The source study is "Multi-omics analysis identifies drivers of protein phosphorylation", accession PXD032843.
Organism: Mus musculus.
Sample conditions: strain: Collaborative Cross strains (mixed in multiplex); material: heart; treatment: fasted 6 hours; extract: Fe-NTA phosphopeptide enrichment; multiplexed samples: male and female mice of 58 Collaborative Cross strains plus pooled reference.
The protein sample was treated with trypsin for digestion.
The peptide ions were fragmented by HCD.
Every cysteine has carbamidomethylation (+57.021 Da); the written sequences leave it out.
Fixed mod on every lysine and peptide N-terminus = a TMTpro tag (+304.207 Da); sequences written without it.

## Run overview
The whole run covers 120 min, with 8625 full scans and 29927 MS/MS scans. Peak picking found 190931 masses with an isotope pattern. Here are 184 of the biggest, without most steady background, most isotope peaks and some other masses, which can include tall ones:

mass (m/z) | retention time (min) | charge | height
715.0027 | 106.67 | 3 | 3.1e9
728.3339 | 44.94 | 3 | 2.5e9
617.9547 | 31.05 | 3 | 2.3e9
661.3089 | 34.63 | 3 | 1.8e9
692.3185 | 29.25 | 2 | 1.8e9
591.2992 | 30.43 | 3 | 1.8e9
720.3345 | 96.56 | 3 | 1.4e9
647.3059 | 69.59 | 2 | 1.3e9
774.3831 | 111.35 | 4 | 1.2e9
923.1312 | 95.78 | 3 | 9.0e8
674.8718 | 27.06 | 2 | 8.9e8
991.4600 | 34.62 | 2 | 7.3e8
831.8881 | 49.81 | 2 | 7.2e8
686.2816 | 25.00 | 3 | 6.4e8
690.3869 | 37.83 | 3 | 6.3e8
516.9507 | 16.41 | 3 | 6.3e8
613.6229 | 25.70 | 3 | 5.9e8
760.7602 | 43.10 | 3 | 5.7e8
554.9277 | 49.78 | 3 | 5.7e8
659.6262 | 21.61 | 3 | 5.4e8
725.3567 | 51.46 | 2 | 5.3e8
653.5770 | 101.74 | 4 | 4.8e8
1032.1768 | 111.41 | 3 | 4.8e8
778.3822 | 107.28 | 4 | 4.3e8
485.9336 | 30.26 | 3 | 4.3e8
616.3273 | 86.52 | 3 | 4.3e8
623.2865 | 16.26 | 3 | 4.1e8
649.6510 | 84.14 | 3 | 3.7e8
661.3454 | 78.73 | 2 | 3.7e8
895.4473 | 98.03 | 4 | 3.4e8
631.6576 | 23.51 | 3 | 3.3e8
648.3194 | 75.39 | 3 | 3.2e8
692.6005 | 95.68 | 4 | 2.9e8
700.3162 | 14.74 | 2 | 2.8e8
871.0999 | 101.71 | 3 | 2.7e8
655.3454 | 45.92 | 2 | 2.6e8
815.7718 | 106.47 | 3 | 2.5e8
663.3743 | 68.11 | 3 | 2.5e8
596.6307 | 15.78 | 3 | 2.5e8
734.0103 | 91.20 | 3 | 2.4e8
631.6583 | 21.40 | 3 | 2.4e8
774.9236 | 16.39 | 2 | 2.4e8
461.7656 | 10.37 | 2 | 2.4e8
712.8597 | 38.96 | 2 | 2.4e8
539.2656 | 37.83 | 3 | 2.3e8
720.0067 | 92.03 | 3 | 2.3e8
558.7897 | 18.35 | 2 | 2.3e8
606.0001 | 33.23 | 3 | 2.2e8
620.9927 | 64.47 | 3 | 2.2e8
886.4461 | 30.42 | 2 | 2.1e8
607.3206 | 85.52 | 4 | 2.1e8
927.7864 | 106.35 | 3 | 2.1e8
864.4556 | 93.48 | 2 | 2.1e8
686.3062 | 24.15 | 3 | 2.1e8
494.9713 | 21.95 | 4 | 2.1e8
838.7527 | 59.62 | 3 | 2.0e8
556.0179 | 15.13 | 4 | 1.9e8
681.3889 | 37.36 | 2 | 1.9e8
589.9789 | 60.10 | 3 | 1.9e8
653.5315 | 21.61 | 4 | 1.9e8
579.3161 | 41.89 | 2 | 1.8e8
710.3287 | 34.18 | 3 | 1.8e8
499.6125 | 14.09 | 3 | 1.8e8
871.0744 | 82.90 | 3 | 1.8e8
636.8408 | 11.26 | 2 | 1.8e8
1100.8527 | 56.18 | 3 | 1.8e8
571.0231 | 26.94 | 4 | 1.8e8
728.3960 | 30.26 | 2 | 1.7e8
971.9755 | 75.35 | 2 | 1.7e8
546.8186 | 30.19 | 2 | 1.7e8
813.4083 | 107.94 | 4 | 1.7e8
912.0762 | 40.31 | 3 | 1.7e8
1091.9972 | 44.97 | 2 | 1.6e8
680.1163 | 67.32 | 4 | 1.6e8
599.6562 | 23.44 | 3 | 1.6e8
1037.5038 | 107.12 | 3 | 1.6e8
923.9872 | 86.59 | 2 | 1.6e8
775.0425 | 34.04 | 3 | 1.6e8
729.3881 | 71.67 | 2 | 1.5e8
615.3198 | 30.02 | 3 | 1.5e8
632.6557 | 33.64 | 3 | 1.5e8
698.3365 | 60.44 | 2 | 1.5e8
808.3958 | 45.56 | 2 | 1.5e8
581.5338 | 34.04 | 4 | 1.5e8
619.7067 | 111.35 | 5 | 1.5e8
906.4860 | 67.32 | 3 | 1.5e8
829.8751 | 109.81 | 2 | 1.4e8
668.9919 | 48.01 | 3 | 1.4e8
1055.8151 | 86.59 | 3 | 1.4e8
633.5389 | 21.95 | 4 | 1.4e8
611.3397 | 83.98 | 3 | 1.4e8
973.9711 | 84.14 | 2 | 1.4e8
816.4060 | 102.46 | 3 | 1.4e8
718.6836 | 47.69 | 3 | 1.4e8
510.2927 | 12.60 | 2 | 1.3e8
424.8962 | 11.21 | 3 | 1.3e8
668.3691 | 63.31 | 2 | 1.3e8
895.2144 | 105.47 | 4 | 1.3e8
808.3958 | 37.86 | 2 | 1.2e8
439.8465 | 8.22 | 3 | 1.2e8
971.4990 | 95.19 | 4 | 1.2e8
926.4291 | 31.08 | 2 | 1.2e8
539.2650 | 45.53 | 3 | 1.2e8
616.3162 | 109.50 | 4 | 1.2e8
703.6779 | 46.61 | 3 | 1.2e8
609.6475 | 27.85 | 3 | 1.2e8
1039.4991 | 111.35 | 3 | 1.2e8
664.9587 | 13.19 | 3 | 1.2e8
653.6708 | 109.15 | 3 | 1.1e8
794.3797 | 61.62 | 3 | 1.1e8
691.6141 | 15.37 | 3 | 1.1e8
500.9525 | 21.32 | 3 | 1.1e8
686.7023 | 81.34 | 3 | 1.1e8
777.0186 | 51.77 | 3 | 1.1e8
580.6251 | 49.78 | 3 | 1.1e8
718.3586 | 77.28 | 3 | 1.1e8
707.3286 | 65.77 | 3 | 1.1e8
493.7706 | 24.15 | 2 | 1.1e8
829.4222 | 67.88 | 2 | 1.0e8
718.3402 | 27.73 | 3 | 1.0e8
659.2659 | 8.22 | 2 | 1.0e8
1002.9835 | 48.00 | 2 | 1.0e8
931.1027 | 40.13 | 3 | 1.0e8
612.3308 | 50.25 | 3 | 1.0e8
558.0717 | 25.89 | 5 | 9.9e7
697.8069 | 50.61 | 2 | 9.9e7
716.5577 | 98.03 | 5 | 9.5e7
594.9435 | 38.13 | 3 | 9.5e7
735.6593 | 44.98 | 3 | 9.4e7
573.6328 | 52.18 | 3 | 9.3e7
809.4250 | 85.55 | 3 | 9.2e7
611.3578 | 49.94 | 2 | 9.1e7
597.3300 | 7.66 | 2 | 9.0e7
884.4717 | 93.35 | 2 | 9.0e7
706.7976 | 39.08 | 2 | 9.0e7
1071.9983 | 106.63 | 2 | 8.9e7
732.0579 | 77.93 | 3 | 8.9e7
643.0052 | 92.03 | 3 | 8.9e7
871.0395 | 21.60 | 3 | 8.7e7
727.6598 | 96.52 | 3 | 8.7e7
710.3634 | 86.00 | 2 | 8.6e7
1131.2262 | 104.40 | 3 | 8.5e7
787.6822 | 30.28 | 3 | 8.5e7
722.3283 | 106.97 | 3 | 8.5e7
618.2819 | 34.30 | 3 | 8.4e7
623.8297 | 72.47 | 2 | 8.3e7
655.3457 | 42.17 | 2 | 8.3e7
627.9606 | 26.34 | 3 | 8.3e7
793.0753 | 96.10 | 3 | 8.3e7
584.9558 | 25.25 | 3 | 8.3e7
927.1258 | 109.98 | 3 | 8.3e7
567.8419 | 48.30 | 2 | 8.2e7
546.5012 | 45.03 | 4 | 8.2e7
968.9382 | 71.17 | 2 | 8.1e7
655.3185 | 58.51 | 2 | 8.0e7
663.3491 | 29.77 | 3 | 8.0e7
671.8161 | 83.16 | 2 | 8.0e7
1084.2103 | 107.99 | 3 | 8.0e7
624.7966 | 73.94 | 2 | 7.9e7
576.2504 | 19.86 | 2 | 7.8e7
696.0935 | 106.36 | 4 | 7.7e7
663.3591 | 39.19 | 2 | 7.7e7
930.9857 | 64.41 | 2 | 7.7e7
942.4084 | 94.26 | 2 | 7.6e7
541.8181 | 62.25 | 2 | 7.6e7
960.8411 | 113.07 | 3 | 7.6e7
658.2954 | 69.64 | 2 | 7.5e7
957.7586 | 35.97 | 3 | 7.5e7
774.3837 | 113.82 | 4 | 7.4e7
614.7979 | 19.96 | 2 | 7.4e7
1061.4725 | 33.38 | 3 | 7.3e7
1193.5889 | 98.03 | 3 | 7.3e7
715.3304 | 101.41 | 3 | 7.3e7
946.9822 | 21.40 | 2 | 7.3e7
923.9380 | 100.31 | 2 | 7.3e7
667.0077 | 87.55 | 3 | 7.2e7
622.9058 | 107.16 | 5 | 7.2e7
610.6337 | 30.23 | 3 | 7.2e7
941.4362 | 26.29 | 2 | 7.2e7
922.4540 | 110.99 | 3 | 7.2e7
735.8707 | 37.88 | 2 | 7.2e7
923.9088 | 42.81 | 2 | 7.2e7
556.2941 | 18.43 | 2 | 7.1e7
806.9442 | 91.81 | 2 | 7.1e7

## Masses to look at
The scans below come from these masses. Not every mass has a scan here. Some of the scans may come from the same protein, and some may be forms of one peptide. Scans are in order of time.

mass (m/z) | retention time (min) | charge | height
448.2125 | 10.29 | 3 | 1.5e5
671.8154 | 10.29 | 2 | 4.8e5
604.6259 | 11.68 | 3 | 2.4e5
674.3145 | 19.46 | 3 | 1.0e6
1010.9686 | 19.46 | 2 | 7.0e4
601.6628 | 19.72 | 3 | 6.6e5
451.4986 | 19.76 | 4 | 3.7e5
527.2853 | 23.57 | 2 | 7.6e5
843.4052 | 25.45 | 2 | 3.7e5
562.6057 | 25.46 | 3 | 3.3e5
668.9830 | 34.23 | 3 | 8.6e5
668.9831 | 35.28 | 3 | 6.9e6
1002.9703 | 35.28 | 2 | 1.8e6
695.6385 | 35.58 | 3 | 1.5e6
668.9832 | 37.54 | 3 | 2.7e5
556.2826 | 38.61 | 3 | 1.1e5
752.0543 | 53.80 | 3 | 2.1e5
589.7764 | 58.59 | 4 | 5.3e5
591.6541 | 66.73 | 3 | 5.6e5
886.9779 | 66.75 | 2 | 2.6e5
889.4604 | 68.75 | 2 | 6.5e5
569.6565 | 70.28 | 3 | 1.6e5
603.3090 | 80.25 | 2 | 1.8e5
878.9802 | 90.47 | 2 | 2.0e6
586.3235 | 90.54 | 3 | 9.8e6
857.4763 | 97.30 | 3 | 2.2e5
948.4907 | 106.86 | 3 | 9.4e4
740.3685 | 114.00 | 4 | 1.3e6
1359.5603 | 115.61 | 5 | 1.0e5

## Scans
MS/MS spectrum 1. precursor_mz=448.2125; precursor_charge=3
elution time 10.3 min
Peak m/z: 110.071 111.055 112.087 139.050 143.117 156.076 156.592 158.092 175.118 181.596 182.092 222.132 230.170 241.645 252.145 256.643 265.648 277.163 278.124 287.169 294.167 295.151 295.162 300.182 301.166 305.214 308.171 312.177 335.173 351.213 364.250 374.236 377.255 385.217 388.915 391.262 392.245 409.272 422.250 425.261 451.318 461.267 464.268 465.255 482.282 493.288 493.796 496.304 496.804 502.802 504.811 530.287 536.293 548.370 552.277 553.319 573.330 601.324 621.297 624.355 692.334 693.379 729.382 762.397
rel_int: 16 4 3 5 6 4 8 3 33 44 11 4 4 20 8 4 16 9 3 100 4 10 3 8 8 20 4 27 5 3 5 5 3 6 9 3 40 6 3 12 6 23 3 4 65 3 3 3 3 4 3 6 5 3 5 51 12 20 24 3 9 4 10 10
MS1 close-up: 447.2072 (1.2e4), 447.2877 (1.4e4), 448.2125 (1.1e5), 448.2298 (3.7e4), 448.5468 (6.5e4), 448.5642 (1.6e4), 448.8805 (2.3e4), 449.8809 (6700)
Peak identities: H immonium at 110.071 | R-NH3 immonium at 112.087 | y2 2+ at 156.592 | y1-NH3 at 158.092 | y1 at 175.118 | y4 2+ at 241.645 | y5 2+ at 277.163 | y2-H2O at 294.167 | y2-NH3 at 295.151 | intact tag at 305.214 | int GLH at 308.171 | y2 at 312.177 | a1 at 364.250 | b1 at 392.245 | y3 at 425.261 | y4-H2O at 464.268 | y4-NH3 at 465.255 | y4 at 482.282 | y5-NH3 at 536.293 | b2 at 552.277 | y5 at 553.319 | b3-H3PO4 at 621.297 | y6 at 624.355 | b4-H3PO4 at 692.334 | y7-H3PO4 at 693.379
Hits:
1. SCS(ph)AAGLHR | 99%

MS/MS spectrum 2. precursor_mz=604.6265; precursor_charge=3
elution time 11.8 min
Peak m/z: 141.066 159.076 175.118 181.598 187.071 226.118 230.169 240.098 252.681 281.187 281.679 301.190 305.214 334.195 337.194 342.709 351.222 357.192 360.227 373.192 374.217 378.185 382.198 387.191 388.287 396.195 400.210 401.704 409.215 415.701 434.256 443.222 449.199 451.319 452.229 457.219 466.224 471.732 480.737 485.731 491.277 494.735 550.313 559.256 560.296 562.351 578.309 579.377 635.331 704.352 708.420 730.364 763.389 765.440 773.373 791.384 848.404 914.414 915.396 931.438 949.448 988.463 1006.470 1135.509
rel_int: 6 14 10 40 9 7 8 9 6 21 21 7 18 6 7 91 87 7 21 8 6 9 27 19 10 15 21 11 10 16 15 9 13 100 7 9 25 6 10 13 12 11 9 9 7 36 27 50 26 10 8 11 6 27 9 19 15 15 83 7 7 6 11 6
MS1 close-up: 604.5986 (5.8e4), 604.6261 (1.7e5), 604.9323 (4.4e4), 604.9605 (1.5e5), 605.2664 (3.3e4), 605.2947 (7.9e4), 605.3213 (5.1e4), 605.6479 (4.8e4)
Peak identities: y2-NH3 2+ at 281.679 | intact tag at 305.214 | y4-H2O 2+ at 374.217 | b1 at 434.256 | y1 at 451.319 | b2 at 491.277 | a3 at 550.313 | b3-H2O at 560.296 | y2-NH3 at 562.351 | b3 at 578.309 | y2 at 579.377 | b4 at 635.331 | b5-H3PO4 at 704.352 | y3 at 708.420 | y4 at 765.440 | b6-H3PO4 at 791.384 | b7-H3PO4 at 848.404 | b8-H3PO4 at 949.448 | b9-H3PO4 at 1006.470 | b10-H3PO4 at 1135.509
Hits:
1. EGSGS(ph)SGTGEQK | 70%
2. EGSGSS(ph)GTGEQK | 25%
Localization is not certain.

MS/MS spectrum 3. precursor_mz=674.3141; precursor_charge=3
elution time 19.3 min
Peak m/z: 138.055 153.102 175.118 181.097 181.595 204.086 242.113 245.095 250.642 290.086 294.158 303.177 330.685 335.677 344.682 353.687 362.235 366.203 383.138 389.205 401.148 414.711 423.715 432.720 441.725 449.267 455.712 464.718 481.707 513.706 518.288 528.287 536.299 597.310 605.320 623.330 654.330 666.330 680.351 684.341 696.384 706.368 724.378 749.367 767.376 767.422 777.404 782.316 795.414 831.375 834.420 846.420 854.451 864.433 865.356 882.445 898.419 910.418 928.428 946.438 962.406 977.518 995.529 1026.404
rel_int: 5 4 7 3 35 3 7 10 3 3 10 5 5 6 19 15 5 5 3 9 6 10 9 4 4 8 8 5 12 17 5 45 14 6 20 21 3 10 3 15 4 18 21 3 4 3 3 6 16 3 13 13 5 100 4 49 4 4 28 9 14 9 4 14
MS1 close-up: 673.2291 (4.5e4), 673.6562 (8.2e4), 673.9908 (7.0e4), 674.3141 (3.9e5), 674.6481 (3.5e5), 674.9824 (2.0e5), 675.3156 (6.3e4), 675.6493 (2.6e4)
Peak identities: y1 at 175.118 | int PM(ox) at 245.095 | y2 at 303.177 | b1 at 362.235 | b2 at 449.267 | y8-H3PO4 2+ at 464.718 | y8-CH4SO 2+ at 481.707 | y8 2+ at 513.706 | b3-H2O at 518.288 | y4 at 528.287 | b3 at 536.299 | y5-H3PO4 at 597.310 | b4-H2O at 605.320 | b4 at 623.330 | y6-H3PO4 at 684.341 | a5 at 696.384 | b5-H2O at 706.368 | b5 at 724.378 | a6 at 767.422 | b6-H2O at 777.404 | y6 at 782.316 | b6 at 795.414 | y7-H3PO4 at 831.375 | a7 at 854.451 | b7-H2O at 864.433 | y7-CH4SO at 865.356 | b7 at 882.445 | y8-H3PO4 at 928.428 | y8-CH4SO at 962.406 | b8-H2O at 977.518 | b8 at 995.529 | y8 at 1026.404
Hits:
1. GSSSTASLPM(ox)SS(ph)PQQR | 95%

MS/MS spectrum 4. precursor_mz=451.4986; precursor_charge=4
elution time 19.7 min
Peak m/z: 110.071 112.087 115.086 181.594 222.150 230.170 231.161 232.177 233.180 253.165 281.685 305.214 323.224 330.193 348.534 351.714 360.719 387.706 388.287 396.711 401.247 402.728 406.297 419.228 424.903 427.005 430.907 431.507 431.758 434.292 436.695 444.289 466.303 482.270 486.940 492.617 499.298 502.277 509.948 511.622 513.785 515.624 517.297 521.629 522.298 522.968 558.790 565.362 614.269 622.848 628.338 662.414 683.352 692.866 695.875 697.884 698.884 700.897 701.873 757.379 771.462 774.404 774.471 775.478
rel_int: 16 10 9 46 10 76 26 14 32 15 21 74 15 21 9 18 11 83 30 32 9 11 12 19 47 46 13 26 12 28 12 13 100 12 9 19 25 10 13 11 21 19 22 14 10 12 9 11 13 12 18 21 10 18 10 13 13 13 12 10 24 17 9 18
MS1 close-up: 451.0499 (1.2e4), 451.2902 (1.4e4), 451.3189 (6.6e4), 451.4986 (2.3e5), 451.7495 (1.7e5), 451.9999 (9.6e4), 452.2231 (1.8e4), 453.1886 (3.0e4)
Peak identities: R-NH3 immonium at 112.087 | b1 2+ at 231.161 | intact tag at 305.214 | b3-H3PO4 2+ at 330.193 | b4-H3PO4 2+ at 387.706 | y4-NH3 2+ at 401.247 | parent-H3PO4 4+ at 427.005 | y1-NH3 at 434.292 | b4 2+ at 436.695 | y5 2+ at 466.303 | int DIRP at 482.270 | b6-H3PO4 2+ at 522.298 | y2 at 565.362 | y8-H3PO4 2+ at 622.848 | y3 at 662.414 | b4-H3PO4 at 774.404
Hits:
1. RES(ph)DIRPNK | 99%

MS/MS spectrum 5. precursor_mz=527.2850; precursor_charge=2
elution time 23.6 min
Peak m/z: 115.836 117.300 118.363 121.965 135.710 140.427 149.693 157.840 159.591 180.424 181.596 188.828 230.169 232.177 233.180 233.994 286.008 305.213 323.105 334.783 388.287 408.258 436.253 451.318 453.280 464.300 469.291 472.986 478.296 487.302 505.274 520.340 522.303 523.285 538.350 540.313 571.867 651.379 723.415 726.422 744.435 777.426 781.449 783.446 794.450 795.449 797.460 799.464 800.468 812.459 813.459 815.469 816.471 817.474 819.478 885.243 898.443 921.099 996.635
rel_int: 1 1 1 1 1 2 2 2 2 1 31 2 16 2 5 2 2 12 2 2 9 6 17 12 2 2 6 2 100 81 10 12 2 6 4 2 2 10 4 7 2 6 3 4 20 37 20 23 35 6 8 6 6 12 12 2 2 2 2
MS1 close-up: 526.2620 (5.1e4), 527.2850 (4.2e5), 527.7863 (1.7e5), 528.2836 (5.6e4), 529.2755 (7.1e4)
Peak identities: no ion series assigned
Hits: no peptide assigned

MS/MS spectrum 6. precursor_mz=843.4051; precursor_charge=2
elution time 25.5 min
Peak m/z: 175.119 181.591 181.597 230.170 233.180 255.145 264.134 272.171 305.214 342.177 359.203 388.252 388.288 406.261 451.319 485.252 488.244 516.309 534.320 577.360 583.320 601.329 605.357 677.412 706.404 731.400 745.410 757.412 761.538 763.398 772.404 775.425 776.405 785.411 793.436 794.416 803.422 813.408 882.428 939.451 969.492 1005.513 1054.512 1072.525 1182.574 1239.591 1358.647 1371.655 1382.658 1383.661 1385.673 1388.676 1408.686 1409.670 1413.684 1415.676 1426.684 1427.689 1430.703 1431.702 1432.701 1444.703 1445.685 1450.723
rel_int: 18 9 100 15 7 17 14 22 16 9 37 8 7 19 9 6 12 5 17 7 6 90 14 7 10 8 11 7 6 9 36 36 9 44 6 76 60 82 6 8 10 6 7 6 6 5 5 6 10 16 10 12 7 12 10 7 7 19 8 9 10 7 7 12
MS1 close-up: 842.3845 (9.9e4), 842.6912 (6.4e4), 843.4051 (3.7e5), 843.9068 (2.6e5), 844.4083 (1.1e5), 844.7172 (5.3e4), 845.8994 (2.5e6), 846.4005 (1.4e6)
Peak identities: y1 at 175.119 | y2-NH3 at 255.145 | y2 at 272.171 | intact tag at 305.214 | y3-NH3 at 342.177 | y3 at 359.203 | b1 at 406.261 | y4 at 488.244 | b2-H2O at 516.309 | b2 at 534.320 | a3 at 577.360 | y5-H2O at 583.320 | y5 at 601.329 | b3 at 605.357 | b4 at 706.404 | b5-H3PO4 at 775.425 | parent-H3PO4 2+ at 794.416 | y7 at 813.408 | y8-H3PO4 at 882.428 | y10-H3PO4 at 1054.512 | y11-H3PO4 at 1182.574
Hits:
1. TQATS(ph)PDLESPR | 99%

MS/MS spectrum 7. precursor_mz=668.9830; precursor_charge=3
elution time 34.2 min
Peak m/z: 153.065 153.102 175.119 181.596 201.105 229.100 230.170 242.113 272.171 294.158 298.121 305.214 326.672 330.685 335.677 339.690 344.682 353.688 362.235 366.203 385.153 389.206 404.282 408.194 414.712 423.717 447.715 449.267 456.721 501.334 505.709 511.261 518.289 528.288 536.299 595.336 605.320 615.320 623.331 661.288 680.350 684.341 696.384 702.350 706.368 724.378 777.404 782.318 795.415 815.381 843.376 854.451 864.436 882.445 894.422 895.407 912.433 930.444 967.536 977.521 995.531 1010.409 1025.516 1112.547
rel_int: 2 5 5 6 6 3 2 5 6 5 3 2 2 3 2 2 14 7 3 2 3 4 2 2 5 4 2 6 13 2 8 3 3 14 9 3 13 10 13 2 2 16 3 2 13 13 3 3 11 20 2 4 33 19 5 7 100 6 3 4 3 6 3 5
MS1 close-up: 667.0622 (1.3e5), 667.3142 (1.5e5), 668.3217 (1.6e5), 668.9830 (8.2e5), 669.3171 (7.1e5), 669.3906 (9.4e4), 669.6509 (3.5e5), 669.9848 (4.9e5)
Compared with scan 3, this peptide measures about 15.99 Da lighter. Shared peaks include that scan's b4, b5, b6, b7, b8, y1, y4 and y6. Moved by the same mass, divided by the ion's charge: that scan's y8 to 1010.409, y8 2+ to 505.709.
Peak identities: y1 at 175.119 | int PM-CO at 201.105 | int PM at 229.100 | intact tag at 305.214 | b1 at 362.235 | y7-H3PO4 2+ at 408.194 | b2 at 449.267 | y8-H3PO4 2+ at 456.721 | y8 2+ at 505.709 | y4-NH3 at 511.261 | b3-H2O at 518.289 | y4 at 528.288 | b3 at 536.299 | a4 at 595.336 | b4-H2O at 605.320 | y5 at 615.320 | b4 at 623.331 | y6-H3PO4 at 684.341 | a5 at 696.384 | b5-H2O at 706.368 | b5 at 724.378 | b6-H2O at 777.404 | y6 at 782.318 | b6 at 795.415 | y7-H3PO4 at 815.381 | a7 at 854.451 | b7-H2O at 864.436 | b7 at 882.445 | y8-H3PO4 at 912.433 | a8 at 967.536 | b8-H2O at 977.521 | b8 at 995.531 | y8 at 1010.409 | y9-H3PO4 at 1025.516 | y10-H3PO4 at 1112.547
Hits:
1. GSSSTASLPMS(ph)SPQQR | 85%
2. GSSSTASLPMSS(ph)PQQR | 10%
Localization is not certain.

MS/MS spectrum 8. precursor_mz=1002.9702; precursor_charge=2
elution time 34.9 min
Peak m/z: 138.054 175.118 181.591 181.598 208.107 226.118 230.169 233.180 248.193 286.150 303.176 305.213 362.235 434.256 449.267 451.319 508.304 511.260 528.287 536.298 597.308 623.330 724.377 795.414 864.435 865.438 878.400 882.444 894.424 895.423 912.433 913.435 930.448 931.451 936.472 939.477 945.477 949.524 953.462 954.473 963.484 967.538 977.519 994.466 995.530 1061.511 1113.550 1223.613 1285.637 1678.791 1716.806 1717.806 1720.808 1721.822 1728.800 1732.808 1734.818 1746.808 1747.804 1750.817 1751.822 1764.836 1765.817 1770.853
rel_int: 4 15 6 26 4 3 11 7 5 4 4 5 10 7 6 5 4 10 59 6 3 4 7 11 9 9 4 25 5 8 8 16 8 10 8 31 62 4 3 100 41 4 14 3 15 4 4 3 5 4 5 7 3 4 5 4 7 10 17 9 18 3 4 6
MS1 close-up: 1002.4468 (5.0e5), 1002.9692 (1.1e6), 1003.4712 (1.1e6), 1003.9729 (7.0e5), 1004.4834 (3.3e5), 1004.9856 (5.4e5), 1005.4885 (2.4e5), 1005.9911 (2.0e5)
The same neutral mass as scan 7, in a different charge state. A modification may sit on another residue here, which would move the fragments between the two sites. The peaks in common include that scan's b3, b4, b5, b6, b7, b8, y1 and y4.
Peak identities: y1 at 175.118 | y2-NH3 at 286.150 | y2 at 303.176 | intact tag at 305.213 | b1 at 362.235 | b2 at 449.267 | a3 at 508.304 | y4-NH3 at 511.260 | y4 at 528.287 | b3 at 536.298 | y5-H3PO4 at 597.308 | b4 at 623.330 | b5 at 724.377 | b6 at 795.414 | b7-H2O at 864.435 | b7-H2O M+1 at 865.438 | b7 at 882.444 | y8-H3PO4 at 912.433 | a8 at 967.538 | b8-H2O at 977.519 | b8 at 995.530 | b10 at 1223.613
Hits:
1. GSSSTASLPMSS(ph)PQQR | 95%

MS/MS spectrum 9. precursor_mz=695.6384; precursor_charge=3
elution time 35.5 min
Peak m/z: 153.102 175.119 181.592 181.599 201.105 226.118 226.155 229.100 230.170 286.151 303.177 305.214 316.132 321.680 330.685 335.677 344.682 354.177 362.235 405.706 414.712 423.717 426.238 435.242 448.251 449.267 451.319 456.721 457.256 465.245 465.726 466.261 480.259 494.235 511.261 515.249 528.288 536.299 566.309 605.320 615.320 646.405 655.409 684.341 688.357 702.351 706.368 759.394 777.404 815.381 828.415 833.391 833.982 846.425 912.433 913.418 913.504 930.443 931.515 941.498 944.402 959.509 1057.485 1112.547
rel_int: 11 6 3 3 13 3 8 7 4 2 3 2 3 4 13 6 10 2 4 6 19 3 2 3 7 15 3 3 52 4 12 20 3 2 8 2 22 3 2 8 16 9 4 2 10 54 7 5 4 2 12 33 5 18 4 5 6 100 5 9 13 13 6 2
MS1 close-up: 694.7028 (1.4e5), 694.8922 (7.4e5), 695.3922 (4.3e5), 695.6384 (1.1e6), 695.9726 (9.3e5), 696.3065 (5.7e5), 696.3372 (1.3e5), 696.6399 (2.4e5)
Compared with scan 7, this peptide measures about 79.97 Da heavier. The peaks in common include scan 7's b1, b2, b3, y1, y4 and y5.
Peak identities: y1 at 175.119 | int PM-CO at 201.105 | int PQ at 226.118 | int PM at 229.100 | y2-NH3 at 286.151 | y2 at 303.177 | intact tag at 305.214 | int PMS at 316.132 | int PQQ at 354.177 | b1 at 362.235 | b2 at 449.267 | y8-H2O 2+ at 456.721 | y8 2+ at 465.726 | y4-NH3 at 511.261 | y4 at 528.288 | b3 at 536.299 | b4-H3PO4 at 605.320 | y5 at 615.320 | y6-H2O at 684.341 | y6 at 702.351 | b5-H3PO4 at 706.368 | b6-H3PO4 at 777.404 | y7-H2O at 815.381 | y7 at 833.391 | y8-H2O at 912.433 | y8-NH3 at 913.418 | y8 at 930.443 | b7-H3PO4 at 944.402 | b8-H3PO4 at 1057.485 | y10-H3PO4 at 1112.547
Hits:
1. GSSS(ph)TAS(ph)LPMSSPQQR | 75%
2. GSSST(ph)AS(ph)LPMSSPQQR | 15%
Localization is not certain.

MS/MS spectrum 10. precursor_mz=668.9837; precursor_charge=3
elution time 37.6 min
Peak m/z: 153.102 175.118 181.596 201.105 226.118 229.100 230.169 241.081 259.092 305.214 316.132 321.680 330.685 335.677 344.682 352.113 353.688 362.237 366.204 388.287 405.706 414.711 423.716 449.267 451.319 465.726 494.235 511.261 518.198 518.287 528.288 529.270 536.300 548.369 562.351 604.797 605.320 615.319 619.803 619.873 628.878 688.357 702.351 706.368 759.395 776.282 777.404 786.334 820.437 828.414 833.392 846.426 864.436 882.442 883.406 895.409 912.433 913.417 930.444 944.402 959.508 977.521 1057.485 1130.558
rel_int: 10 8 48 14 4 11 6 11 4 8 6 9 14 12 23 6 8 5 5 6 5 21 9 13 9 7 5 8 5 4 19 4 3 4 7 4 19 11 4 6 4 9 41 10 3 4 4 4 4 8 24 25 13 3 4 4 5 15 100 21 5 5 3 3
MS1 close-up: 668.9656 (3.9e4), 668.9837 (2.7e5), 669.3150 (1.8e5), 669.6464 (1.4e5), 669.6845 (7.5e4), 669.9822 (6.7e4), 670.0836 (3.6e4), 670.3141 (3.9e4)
The same precursor as scan 7, but 3 min later. A modification may sit on another residue here, which would move the fragments between the two sites. Recurring here: scan 7's b1, b2, b3, y1, y4 and y5.
Peak identities: y1 at 175.118 | int PM-CO at 201.105 | int PQ at 226.118 | int PM at 229.100 | intact tag at 305.214 | int PMS at 316.132 | b1 at 362.237 | b2 at 449.267 | y8 2+ at 465.726 | y4-NH3 at 511.261 | b3-H2O at 518.287 | y4 at 528.288 | b3 at 536.300 | b4-H3PO4 at 605.320 | y5 at 615.319 | y6 at 702.351 | b5-H3PO4 at 706.368 | b6-H3PO4 at 777.404 | b5-H2O at 786.334 | y7 at 833.392 | b7-H3PO4 at 864.436 | y8-H2O at 912.433 | y8-NH3 at 913.417 | y8 at 930.444 | b7-H2O at 944.402 | b8-H3PO4 at 977.521 | b8-H2O at 1057.485 | y10 at 1130.558
Hits:
1. GSSS(ph)TASLPMSSPQQR | 70%
2. GSSST(ph)ASLPMSSPQQR | 20%
3. GSS(ph)STASLPMSSPQQR | 5%
Localization is not certain.

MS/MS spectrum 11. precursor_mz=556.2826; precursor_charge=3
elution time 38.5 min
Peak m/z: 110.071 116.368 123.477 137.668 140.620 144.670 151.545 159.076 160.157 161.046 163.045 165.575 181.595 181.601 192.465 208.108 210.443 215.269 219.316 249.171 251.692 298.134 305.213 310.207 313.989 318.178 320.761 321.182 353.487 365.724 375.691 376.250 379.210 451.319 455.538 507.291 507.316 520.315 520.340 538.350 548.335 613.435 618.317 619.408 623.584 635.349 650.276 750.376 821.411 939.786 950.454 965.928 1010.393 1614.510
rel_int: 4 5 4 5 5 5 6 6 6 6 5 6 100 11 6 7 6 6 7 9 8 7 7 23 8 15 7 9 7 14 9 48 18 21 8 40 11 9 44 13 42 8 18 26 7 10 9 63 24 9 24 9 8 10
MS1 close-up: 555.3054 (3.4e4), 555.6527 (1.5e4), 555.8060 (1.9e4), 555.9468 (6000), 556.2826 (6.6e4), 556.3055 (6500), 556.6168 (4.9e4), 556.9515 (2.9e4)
Peak identities: intact tag at 305.213 | y3-H3PO4 2+ at 310.207 | b1 at 376.250 | y1 at 451.319 | b2 at 507.291 | y2-H3PO4 at 520.340 | y2 at 618.317 | y3-H3PO4 at 619.408 | b3 at 635.349 | b4 at 750.376 | b5 at 821.411 | b6 at 950.454
Hits:
1. AMQDAEVS(ph)K | 99%

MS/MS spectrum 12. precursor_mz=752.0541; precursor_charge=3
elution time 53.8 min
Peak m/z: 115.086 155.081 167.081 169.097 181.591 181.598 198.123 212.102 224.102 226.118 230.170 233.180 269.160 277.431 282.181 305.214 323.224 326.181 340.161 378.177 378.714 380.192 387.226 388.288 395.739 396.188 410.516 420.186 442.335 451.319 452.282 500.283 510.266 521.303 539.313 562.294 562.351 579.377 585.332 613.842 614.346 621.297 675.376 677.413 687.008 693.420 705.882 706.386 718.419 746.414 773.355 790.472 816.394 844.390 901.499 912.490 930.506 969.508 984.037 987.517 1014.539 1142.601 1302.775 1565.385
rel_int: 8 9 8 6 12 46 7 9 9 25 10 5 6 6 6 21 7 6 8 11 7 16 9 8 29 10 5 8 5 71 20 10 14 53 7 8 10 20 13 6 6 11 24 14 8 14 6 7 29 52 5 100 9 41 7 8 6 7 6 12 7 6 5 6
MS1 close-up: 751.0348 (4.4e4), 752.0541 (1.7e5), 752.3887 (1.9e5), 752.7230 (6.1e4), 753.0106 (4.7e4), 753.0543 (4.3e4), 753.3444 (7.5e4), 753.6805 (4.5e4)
Peak identities: int PG at 155.081 | int AP at 169.097 | int PQ-CO at 198.123 | int PN at 212.102 | int PQ at 226.118 | intact tag at 305.214 | int QPN at 340.161 | int PGPQ at 380.192 | y4-NH3 2+ at 387.226 | y4 2+ at 395.739 | int PSGPG at 396.188 | y1 at 451.319 | b1 at 452.282 | b2-H3PO4 at 521.303 | y2-NH3 at 562.351 | y2 at 579.377 | y8 2+ at 585.332 | y9 2+ at 613.842 | y9 2+ M+1 at 614.346 | b4-H3PO4 at 675.376 | y3 at 693.420 | y11 2+ at 705.882 | y11 2+ M+1 at 706.386 | b5-H3PO4 at 746.414 | b4 at 773.355 | y4 at 790.472 | a5 at 816.394 | b5 at 844.390 | y5-NH3 at 901.499 | b7-H3PO4 at 930.506 | b8-H3PO4 at 987.517
Hits:
1. FS(ph)PGAPSGPGPQPNQK | 99%

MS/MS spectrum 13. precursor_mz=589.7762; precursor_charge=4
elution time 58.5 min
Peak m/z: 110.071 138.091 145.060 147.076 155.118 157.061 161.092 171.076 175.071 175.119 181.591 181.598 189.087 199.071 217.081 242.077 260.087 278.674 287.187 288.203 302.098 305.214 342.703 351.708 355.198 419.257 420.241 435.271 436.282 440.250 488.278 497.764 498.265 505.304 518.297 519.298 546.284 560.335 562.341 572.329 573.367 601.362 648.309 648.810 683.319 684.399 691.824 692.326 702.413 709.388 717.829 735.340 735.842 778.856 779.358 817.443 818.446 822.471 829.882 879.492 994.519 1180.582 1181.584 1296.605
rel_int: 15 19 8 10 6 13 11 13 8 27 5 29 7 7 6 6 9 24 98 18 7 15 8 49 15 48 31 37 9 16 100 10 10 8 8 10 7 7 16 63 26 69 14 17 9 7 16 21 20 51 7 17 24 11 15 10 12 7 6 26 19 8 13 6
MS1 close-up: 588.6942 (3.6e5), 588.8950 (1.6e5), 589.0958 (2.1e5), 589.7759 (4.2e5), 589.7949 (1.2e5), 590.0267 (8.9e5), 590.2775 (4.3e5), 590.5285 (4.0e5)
Peak identities: H immonium at 110.071 | int SS-CO at 147.076 | int SS-H2O at 157.061 | int TS-CO at 161.092 | int TS-H2O at 171.076 | int SS at 175.071 | y1 at 175.119 | int TS at 189.087 | int SDG-H2O at 242.077 | int SDG at 260.087 | y2 at 288.203 | int DGE at 302.098 | intact tag at 305.214 | y5 2+ at 355.198 | b1 at 419.257 | y3 at 435.271 | y7 2+ at 440.250 | b2-H3PO4 at 488.278 | y8 2+ at 497.764 | y8 2+ M+1 at 498.265 | y4 at 572.329 | b3-H3PO4 at 601.362 | y11 2+ at 648.309 | y11 2+ M+1 at 648.810 | y12 2+ at 691.824 | y12 2+ M+1 at 692.326 | b4-H3PO4 at 702.413 | y5 at 709.388 | y13 2+ at 735.340 | y13 2+ M+1 at 735.842 | y14 2+ at 778.856 | y14 2+ M+1 at 779.358 | y6 at 822.471 | y7 at 879.492 | y8 at 994.519 | y10 at 1180.582
Hits:
1. NS(ph)ITSSSDGEDGLHHFLR | 98%

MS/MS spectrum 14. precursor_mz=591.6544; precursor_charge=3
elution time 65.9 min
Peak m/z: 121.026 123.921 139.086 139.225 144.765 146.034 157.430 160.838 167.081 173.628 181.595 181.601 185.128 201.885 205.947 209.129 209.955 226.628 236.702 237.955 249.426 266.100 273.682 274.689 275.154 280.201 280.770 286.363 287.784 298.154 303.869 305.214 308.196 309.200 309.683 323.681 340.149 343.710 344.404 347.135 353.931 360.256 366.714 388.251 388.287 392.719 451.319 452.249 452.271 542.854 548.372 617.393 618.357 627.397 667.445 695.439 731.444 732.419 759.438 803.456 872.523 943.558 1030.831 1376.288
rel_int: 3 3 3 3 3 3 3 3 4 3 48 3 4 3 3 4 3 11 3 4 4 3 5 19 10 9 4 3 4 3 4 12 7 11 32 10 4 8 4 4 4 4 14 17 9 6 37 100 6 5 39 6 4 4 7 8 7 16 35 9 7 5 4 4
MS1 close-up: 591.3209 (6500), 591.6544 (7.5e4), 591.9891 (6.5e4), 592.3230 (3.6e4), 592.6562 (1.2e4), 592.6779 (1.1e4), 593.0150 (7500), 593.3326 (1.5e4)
Peak identities: int IA at 185.128 | y2 2+ at 274.689 | intact tag at 305.214 | int PPL at 308.196 | y3-H3PO4 2+ at 309.200 | y4-H3PO4 2+ at 366.714 | y1 at 451.319 | b1 at 452.249 | y2 at 548.372 | y3-H3PO4 at 617.393 | a3 at 618.357 | b4-CH4SO at 695.439 | a4 at 731.444 | y4-H3PO4 at 732.419 | b4 at 759.438 | y5-H3PO4 at 803.456 | b5 at 872.523 | b6 at 943.558
Hits:
1. M(ox)PPLIADS(ph)PK | 99%

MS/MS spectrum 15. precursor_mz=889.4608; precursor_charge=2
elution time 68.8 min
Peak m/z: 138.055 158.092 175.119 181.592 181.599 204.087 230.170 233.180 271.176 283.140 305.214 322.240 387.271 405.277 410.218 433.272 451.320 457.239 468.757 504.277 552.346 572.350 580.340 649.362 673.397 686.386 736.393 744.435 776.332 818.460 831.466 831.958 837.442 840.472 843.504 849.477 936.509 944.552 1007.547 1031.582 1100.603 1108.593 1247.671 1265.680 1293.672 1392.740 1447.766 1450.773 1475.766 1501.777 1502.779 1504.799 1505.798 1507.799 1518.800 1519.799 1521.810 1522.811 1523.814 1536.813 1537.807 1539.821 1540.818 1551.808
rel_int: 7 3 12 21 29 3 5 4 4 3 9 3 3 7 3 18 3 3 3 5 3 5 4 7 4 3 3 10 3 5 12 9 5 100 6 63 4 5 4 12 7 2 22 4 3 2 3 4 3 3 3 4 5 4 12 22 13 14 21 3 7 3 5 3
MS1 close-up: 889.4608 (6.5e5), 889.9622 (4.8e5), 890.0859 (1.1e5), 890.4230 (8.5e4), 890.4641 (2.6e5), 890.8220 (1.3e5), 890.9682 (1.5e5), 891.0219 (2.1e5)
Peak identities: y1-NH3 at 158.092 | y1 at 175.119 | y2-NH3 at 271.176 | intact tag at 305.214 | y3 at 387.271 | a1 at 405.277 | b1 at 433.272 | a2 at 552.346 | y5 at 572.350 | b2 at 580.340 | b3-H3PO4 at 649.362 | y6 at 673.397 | b4-H3PO4 at 736.393 | y7 at 744.435 | b5-H3PO4 at 837.442 | parent-H3PO4 2+ at 840.472 | y8 at 843.504 | b6-H3PO4 at 936.509 | y9 at 944.552 | b7-H3PO4 at 1007.547 | y10 at 1031.582 | y11-H3PO4 at 1100.603 | b8-H3PO4 at 1108.593 | y12-H3PO4 at 1247.671 | b10-H3PO4 at 1293.672 | b11-H3PO4 at 1392.740
Hits:
1. QFS(ph)STVATGQVLR | 98%

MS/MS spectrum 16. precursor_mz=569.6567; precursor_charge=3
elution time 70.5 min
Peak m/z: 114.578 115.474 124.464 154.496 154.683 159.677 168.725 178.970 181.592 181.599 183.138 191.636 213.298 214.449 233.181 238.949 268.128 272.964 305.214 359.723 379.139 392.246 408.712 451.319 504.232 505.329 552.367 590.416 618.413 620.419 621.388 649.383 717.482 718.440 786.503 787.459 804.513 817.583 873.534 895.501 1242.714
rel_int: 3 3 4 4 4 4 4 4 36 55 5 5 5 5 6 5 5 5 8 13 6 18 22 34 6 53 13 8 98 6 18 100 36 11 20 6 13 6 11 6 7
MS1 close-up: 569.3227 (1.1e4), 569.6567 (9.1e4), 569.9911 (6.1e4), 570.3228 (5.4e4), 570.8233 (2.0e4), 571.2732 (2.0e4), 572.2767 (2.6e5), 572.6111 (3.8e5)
Peak identities: intact tag at 305.214 | y4-H3PO4 2+ at 359.723 | b1 at 392.246 | y4 2+ at 408.712 | y1 at 451.319 | b2 at 505.329 | y2 at 552.367 | a3 at 590.416 | b3 at 618.413 | y3-H3PO4 at 621.388 | b4 at 717.482 | y4-H3PO4 at 718.440 | b5-H2O at 786.503 | b5 at 804.513 | b6-H2O at 873.534
Hits:
1. SLLVSSPS(ph)TK | 98%

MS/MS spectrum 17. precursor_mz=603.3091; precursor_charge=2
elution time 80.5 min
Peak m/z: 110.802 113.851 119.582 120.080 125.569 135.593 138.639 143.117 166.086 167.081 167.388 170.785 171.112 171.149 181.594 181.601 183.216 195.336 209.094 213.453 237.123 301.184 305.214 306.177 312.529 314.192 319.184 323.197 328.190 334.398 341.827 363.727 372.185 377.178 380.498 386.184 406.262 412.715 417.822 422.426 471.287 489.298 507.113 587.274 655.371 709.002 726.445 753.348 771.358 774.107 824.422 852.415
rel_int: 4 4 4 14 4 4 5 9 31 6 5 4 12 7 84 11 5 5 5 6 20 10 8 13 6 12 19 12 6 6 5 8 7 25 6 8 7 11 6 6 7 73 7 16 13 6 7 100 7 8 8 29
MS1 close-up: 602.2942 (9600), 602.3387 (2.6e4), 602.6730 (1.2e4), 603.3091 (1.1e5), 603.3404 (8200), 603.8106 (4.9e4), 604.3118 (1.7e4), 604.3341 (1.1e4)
Peak identities: F immonium at 120.080 | int VA-CO at 143.117 | y1 at 166.086 | int VA at 171.112 | y2 at 237.123 | intact tag at 305.214 | b1 at 406.262 | b2-H3PO4 at 489.298 | b2 at 587.274 | b4-H2O at 753.348 | b4 at 771.358 | b5-H2O at 852.415
Hits:
1. TT(ph)PSVVAF | 99%

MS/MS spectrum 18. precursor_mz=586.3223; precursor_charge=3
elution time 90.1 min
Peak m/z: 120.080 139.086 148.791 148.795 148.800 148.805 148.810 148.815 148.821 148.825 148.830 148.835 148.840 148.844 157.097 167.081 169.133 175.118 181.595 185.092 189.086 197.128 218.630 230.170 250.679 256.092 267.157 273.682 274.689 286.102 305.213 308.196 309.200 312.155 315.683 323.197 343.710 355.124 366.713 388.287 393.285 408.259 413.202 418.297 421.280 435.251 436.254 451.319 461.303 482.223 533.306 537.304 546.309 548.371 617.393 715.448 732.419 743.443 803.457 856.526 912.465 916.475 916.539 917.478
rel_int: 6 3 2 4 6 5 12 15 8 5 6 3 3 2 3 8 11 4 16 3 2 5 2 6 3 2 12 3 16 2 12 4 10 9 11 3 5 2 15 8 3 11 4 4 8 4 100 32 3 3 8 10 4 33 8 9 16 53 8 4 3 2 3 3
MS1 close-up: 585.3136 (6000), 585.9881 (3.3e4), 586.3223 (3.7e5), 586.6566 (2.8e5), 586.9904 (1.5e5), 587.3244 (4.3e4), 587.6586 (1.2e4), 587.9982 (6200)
Against scan 14, the neutral mass is about 16.00 Da lighter. Shared peaks include that scan's y1, y2 and y2 2+. Shifted by that mass: that scan's b1 to 436.254, b4 to 743.443, b5 to 856.526.
Peak identities: y2 2+ at 274.689 | intact tag at 305.213 | int PPL at 308.196 | y3-H3PO4 2+ at 309.200 | y4-H3PO4 2+ at 366.713 | a1 at 408.259 | int PPLI at 421.280 | b1 at 436.254 | y1 at 451.319 | b2 at 533.306 | y2 at 548.371 | y3-H3PO4 at 617.393 | a4 at 715.448 | y4-H3PO4 at 732.419 | b4 at 743.443 | y5-H3PO4 at 803.457 | b5 at 856.526 | y6-H3PO4 at 916.539
Hits:
1. MPPLIADS(ph)PK | 99%

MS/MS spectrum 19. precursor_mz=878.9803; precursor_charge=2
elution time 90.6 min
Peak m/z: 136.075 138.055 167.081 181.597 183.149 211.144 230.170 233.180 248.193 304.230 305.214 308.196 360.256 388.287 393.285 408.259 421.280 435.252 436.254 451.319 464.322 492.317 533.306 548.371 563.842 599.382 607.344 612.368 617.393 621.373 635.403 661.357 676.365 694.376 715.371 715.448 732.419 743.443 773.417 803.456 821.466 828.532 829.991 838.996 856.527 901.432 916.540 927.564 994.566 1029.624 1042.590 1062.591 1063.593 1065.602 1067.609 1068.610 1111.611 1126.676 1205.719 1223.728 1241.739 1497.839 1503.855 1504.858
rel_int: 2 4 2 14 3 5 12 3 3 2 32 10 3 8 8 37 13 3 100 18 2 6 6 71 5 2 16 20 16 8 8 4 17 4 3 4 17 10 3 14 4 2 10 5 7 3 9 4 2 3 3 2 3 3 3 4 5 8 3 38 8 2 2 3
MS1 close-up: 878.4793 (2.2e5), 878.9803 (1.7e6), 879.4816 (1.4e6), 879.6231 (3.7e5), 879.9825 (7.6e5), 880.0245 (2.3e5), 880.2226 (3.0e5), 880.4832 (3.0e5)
The same neutral mass as scan 18, at another charge and at about the same time. The peaks in common include scan 18's b1, b2, b4, b5, y1 and y2.
Peak identities: int PL-CO at 183.149 | int PL at 211.144 | intact tag at 305.214 | int PPL at 308.196 | a1 at 408.259 | int PPLI at 421.280 | b1 at 436.254 | y1 at 451.319 | int PPLIA at 492.317 | b2 at 533.306 | y2 at 548.371 | y8-H3PO4 2+ at 563.842 | int PPLIAD at 607.344 | y9-H3PO4 2+ at 612.368 | y3-H3PO4 at 617.393 | y9 2+ at 661.357 | y3 at 715.371 | a4 at 715.448 | y4-H3PO4 at 732.419 | b4 at 743.443 | y5-H3PO4 at 803.456 | a5 at 828.532 | parent-H3PO4 2+ at 829.991 | b5 at 856.527 | y5 at 901.432 | y6-H3PO4 at 916.540 | b6 at 927.564 | y7-H3PO4 at 1029.624 | b7 at 1042.590 | b8-H3PO4 at 1111.611 | y8-H3PO4 at 1126.676 | y9-H3PO4 at 1223.728
Hits:
1. MPPLIADS(ph)PK | 99%

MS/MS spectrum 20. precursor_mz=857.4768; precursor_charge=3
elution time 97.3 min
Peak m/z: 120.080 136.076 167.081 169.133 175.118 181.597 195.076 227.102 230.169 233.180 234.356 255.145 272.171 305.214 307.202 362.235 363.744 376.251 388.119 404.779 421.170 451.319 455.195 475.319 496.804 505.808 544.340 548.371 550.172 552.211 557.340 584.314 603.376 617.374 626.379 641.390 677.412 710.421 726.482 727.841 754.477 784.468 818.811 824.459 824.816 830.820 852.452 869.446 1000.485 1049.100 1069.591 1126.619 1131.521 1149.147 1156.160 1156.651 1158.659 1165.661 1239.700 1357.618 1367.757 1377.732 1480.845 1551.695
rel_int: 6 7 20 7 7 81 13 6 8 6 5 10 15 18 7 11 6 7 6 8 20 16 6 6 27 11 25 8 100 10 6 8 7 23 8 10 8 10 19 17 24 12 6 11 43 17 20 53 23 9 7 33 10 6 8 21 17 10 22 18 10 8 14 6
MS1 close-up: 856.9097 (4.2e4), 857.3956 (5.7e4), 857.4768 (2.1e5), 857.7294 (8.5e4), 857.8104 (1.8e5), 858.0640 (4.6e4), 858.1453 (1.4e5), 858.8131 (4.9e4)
Peak identities: y1 at 175.118 | y2-NH3 at 255.145 | y2 at 272.171 | intact tag at 305.214 | b1 at 376.251 | b2 2+ at 404.779 | b4-H3PO4 2+ at 496.804 | y5 at 557.340 | b6-H3PO4 2+ at 617.374 | y7 at 784.468 | parent-H3PO4 3+ at 824.816 | y17-H3PO4 2+ at 1049.100 | y10 at 1069.591 | y11 at 1126.619 | y12 at 1239.700 | y13 at 1367.757 | y14 at 1480.845
Hits:
1. AKS(ph)DLQLGGVENLATLPR | 99%

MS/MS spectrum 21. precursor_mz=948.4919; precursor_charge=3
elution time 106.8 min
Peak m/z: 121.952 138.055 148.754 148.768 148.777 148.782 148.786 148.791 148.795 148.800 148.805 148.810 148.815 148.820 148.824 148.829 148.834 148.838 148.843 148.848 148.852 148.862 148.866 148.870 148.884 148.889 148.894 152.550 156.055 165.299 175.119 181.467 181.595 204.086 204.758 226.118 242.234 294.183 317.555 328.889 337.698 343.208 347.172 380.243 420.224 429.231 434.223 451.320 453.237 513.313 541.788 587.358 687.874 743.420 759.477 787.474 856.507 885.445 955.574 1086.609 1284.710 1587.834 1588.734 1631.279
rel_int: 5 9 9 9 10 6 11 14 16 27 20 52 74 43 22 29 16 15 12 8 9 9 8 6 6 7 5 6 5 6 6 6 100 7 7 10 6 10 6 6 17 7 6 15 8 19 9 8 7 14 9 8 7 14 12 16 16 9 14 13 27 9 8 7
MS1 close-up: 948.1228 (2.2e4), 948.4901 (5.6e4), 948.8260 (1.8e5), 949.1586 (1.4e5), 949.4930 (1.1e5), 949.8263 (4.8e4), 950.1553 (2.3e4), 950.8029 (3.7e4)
Peak identities: y1 at 175.119 | b3-H3PO4 2+ at 294.183 | b4-H3PO4 2+ at 337.698 | y3 at 343.208 | b5-H2O 2+ at 434.223 | y5 at 513.313 | b3-H3PO4 at 587.358 | b10-H3PO4 2+ at 687.874 | y7 at 743.420 | b5-H3PO4 at 787.474 | y8 at 856.507 | b5 at 885.445 | y9 at 955.574 | y10 at 1086.609 | y12 at 1284.710
Hits:
1. RGS(ph)SIPQFTNSPTMVIMVGLPAR | 90%
2. RGSS(ph)IPQFTNSPTMVIMVGLPAR | 5%
Localization is not certain.

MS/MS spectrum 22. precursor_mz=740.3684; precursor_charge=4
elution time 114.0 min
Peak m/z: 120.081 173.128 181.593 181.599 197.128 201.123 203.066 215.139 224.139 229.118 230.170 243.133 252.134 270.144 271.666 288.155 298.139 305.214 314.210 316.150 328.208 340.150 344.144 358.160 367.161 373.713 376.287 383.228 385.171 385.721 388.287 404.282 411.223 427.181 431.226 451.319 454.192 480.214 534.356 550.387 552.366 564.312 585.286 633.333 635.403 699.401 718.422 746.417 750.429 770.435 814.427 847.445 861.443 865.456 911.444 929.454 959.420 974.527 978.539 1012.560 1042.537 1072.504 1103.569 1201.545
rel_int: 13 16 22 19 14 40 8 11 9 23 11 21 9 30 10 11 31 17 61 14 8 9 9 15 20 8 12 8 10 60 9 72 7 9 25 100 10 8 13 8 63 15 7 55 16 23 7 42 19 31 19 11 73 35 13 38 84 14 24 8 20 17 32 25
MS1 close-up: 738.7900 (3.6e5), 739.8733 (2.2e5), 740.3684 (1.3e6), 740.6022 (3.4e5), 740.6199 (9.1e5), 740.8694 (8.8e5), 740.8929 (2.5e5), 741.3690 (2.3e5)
Peak identities: int SL-CO at 173.128 | int SL at 201.123 | int DS at 203.066 | int LE-CO at 215.139 | int ID at 229.118 | int LE at 243.133 | int SLS-H2O at 270.144 | int SLS at 288.155 | int IDS-H2O at 298.139 | intact tag at 305.214 | int IDS at 316.150 | int DLE-H2O at 340.150 | int LDD at 344.144 | int DLE at 358.160 | a1 at 376.287 | b1 at 404.282 | y1 at 451.319 | y2-H2O at 534.356 | y2 at 552.366 | b2 at 564.312 | b3-H3PO4 at 633.333 | y3-CH4SO at 635.403 | y3 at 699.401 | b4-H3PO4 at 746.417 | y4-CH4SO at 750.429 | y4 at 814.427 | b5-H3PO4 at 861.443 | y5-CH4SO at 865.456 | y5-H2O at 911.444 | y5 at 929.454 | b5 at 959.420 | b6-H3PO4 at 974.527 | y6-CH4SO at 978.539 | y6 at 1042.537 | b6 at 1072.504 | b7-H3PO4 at 1103.569 | b7 at 1201.545
Hits:
1. VCS(ph)IDLEIDSLSSLLDDM(ox)TK | 99%

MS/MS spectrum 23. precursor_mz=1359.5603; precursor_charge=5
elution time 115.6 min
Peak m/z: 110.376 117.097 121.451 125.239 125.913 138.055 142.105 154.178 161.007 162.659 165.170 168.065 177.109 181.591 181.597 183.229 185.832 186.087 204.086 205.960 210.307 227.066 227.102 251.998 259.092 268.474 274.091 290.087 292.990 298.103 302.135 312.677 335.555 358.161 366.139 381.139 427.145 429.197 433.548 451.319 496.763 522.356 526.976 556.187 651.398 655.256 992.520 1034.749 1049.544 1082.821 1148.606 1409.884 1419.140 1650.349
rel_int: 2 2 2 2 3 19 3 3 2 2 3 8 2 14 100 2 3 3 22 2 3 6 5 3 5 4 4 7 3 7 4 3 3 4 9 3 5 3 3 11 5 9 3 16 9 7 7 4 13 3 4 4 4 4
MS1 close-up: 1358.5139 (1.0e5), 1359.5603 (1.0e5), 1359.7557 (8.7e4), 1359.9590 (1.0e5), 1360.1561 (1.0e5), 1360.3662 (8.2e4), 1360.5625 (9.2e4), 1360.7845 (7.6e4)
Peak identities: no ion series assigned
Hits: no peptide assigned

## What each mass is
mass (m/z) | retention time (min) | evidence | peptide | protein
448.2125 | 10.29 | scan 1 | SCS(ph)AAGLHR | Prkaa2
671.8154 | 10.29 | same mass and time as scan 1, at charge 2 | SCS(ph)AAGLHR | Prkaa2
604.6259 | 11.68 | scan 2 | EGSGS(ph)SGTGEQK (site uncertain) | Hspa9
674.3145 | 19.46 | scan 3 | GSSSTASLPM(ox)SS(ph)PQQR | Popdc1
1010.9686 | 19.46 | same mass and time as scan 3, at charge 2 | GSSSTASLPM(ox)SS(ph)PQQR | Popdc1
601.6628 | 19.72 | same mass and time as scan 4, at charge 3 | RES(ph)DIRPNK | Mical2
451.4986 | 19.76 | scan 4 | RES(ph)DIRPNK | Mical2
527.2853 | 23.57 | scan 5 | unknown | -
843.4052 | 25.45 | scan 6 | TQATS(ph)PDLESPR | Mical2
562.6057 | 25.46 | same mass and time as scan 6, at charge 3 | TQATS(ph)PDLESPR | Mical2
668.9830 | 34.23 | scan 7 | GSSSTASLPMS(ph)SPQQR (site uncertain) | Popdc1
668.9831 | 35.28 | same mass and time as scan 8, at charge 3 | GSSSTASLPMSS(ph)PQQR | Popdc1
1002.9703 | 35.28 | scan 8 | GSSSTASLPMSS(ph)PQQR | Popdc1
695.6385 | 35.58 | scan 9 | GSSS(ph)TAS(ph)LPMSSPQQR (site uncertain) | Popdc1
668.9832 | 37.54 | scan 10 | GSSS(ph)TASLPMSSPQQR (site uncertain) | Popdc1
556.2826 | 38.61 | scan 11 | AMQDAEVS(ph)K | Hspa9
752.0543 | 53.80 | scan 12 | FS(ph)PGAPSGPGPQPNQK | Zyx
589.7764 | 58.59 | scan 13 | NS(ph)ITSSSDGEDGLHHFLR | Popdc1
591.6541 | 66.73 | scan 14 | M(ox)PPLIADS(ph)PK | Prkaa2
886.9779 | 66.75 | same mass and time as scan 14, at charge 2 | M(ox)PPLIADS(ph)PK | Prkaa2
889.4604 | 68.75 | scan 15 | QFS(ph)STVATGQVLR | Mical2
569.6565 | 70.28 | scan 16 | SLLVSSPS(ph)TK | Arhgap32
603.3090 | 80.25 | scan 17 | TT(ph)PSVVAF | Hspa9
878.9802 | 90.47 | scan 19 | MPPLIADS(ph)PK | Prkaa2
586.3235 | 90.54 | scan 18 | MPPLIADS(ph)PK | Prkaa2
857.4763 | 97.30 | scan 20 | AKS(ph)DLQLGGVENLATLPR | Mical2
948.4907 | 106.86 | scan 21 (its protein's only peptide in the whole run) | RGS(ph)SIPQFTNSPTMVIMVGLPAR (site uncertain) | Pfkfb1 (rests on one peptide)
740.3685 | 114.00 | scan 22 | VCS(ph)IDLEIDSLSSLLDDM(ox)TK | Zyx
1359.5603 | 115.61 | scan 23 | unknown | -

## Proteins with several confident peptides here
- Scans 1, 14, 18 and 19: 2 peptides of 5'-AMP-activated protein kinase catalytic subunit alpha-2 (Prkaa2, Q8BRK8). These scans cover residues 370-379 and 489-497 of its 552 residues.
- Scans 2, 11 and 17: 3 peptides of Stress-70 protein, mitochondrial (Hspa9, P38647). These scans cover residues 86-93, 369-377 and 660-671 of its 679 residues.
- Scans 3, 7, 8, 9, 10 and 13: 2 peptides of Popeye domain-containing protein 1 (Popdc1, Q9ES83). These scans cover residues 294-327 of its 358 residues.
- Scans 4, 6, 15 and 20: 4 peptides of [F-actin]-monooxygenase MICAL2 (Mical2, Q8BML1). These scans cover residues 513-521, 778-790, 810-827 and 969-980 of its 1951 residues.
- Scans 12 and 22: 2 peptides of Zyxin (Zyx, Q62523). These scans cover residues 142-161 and 271-286 of its 564 residues.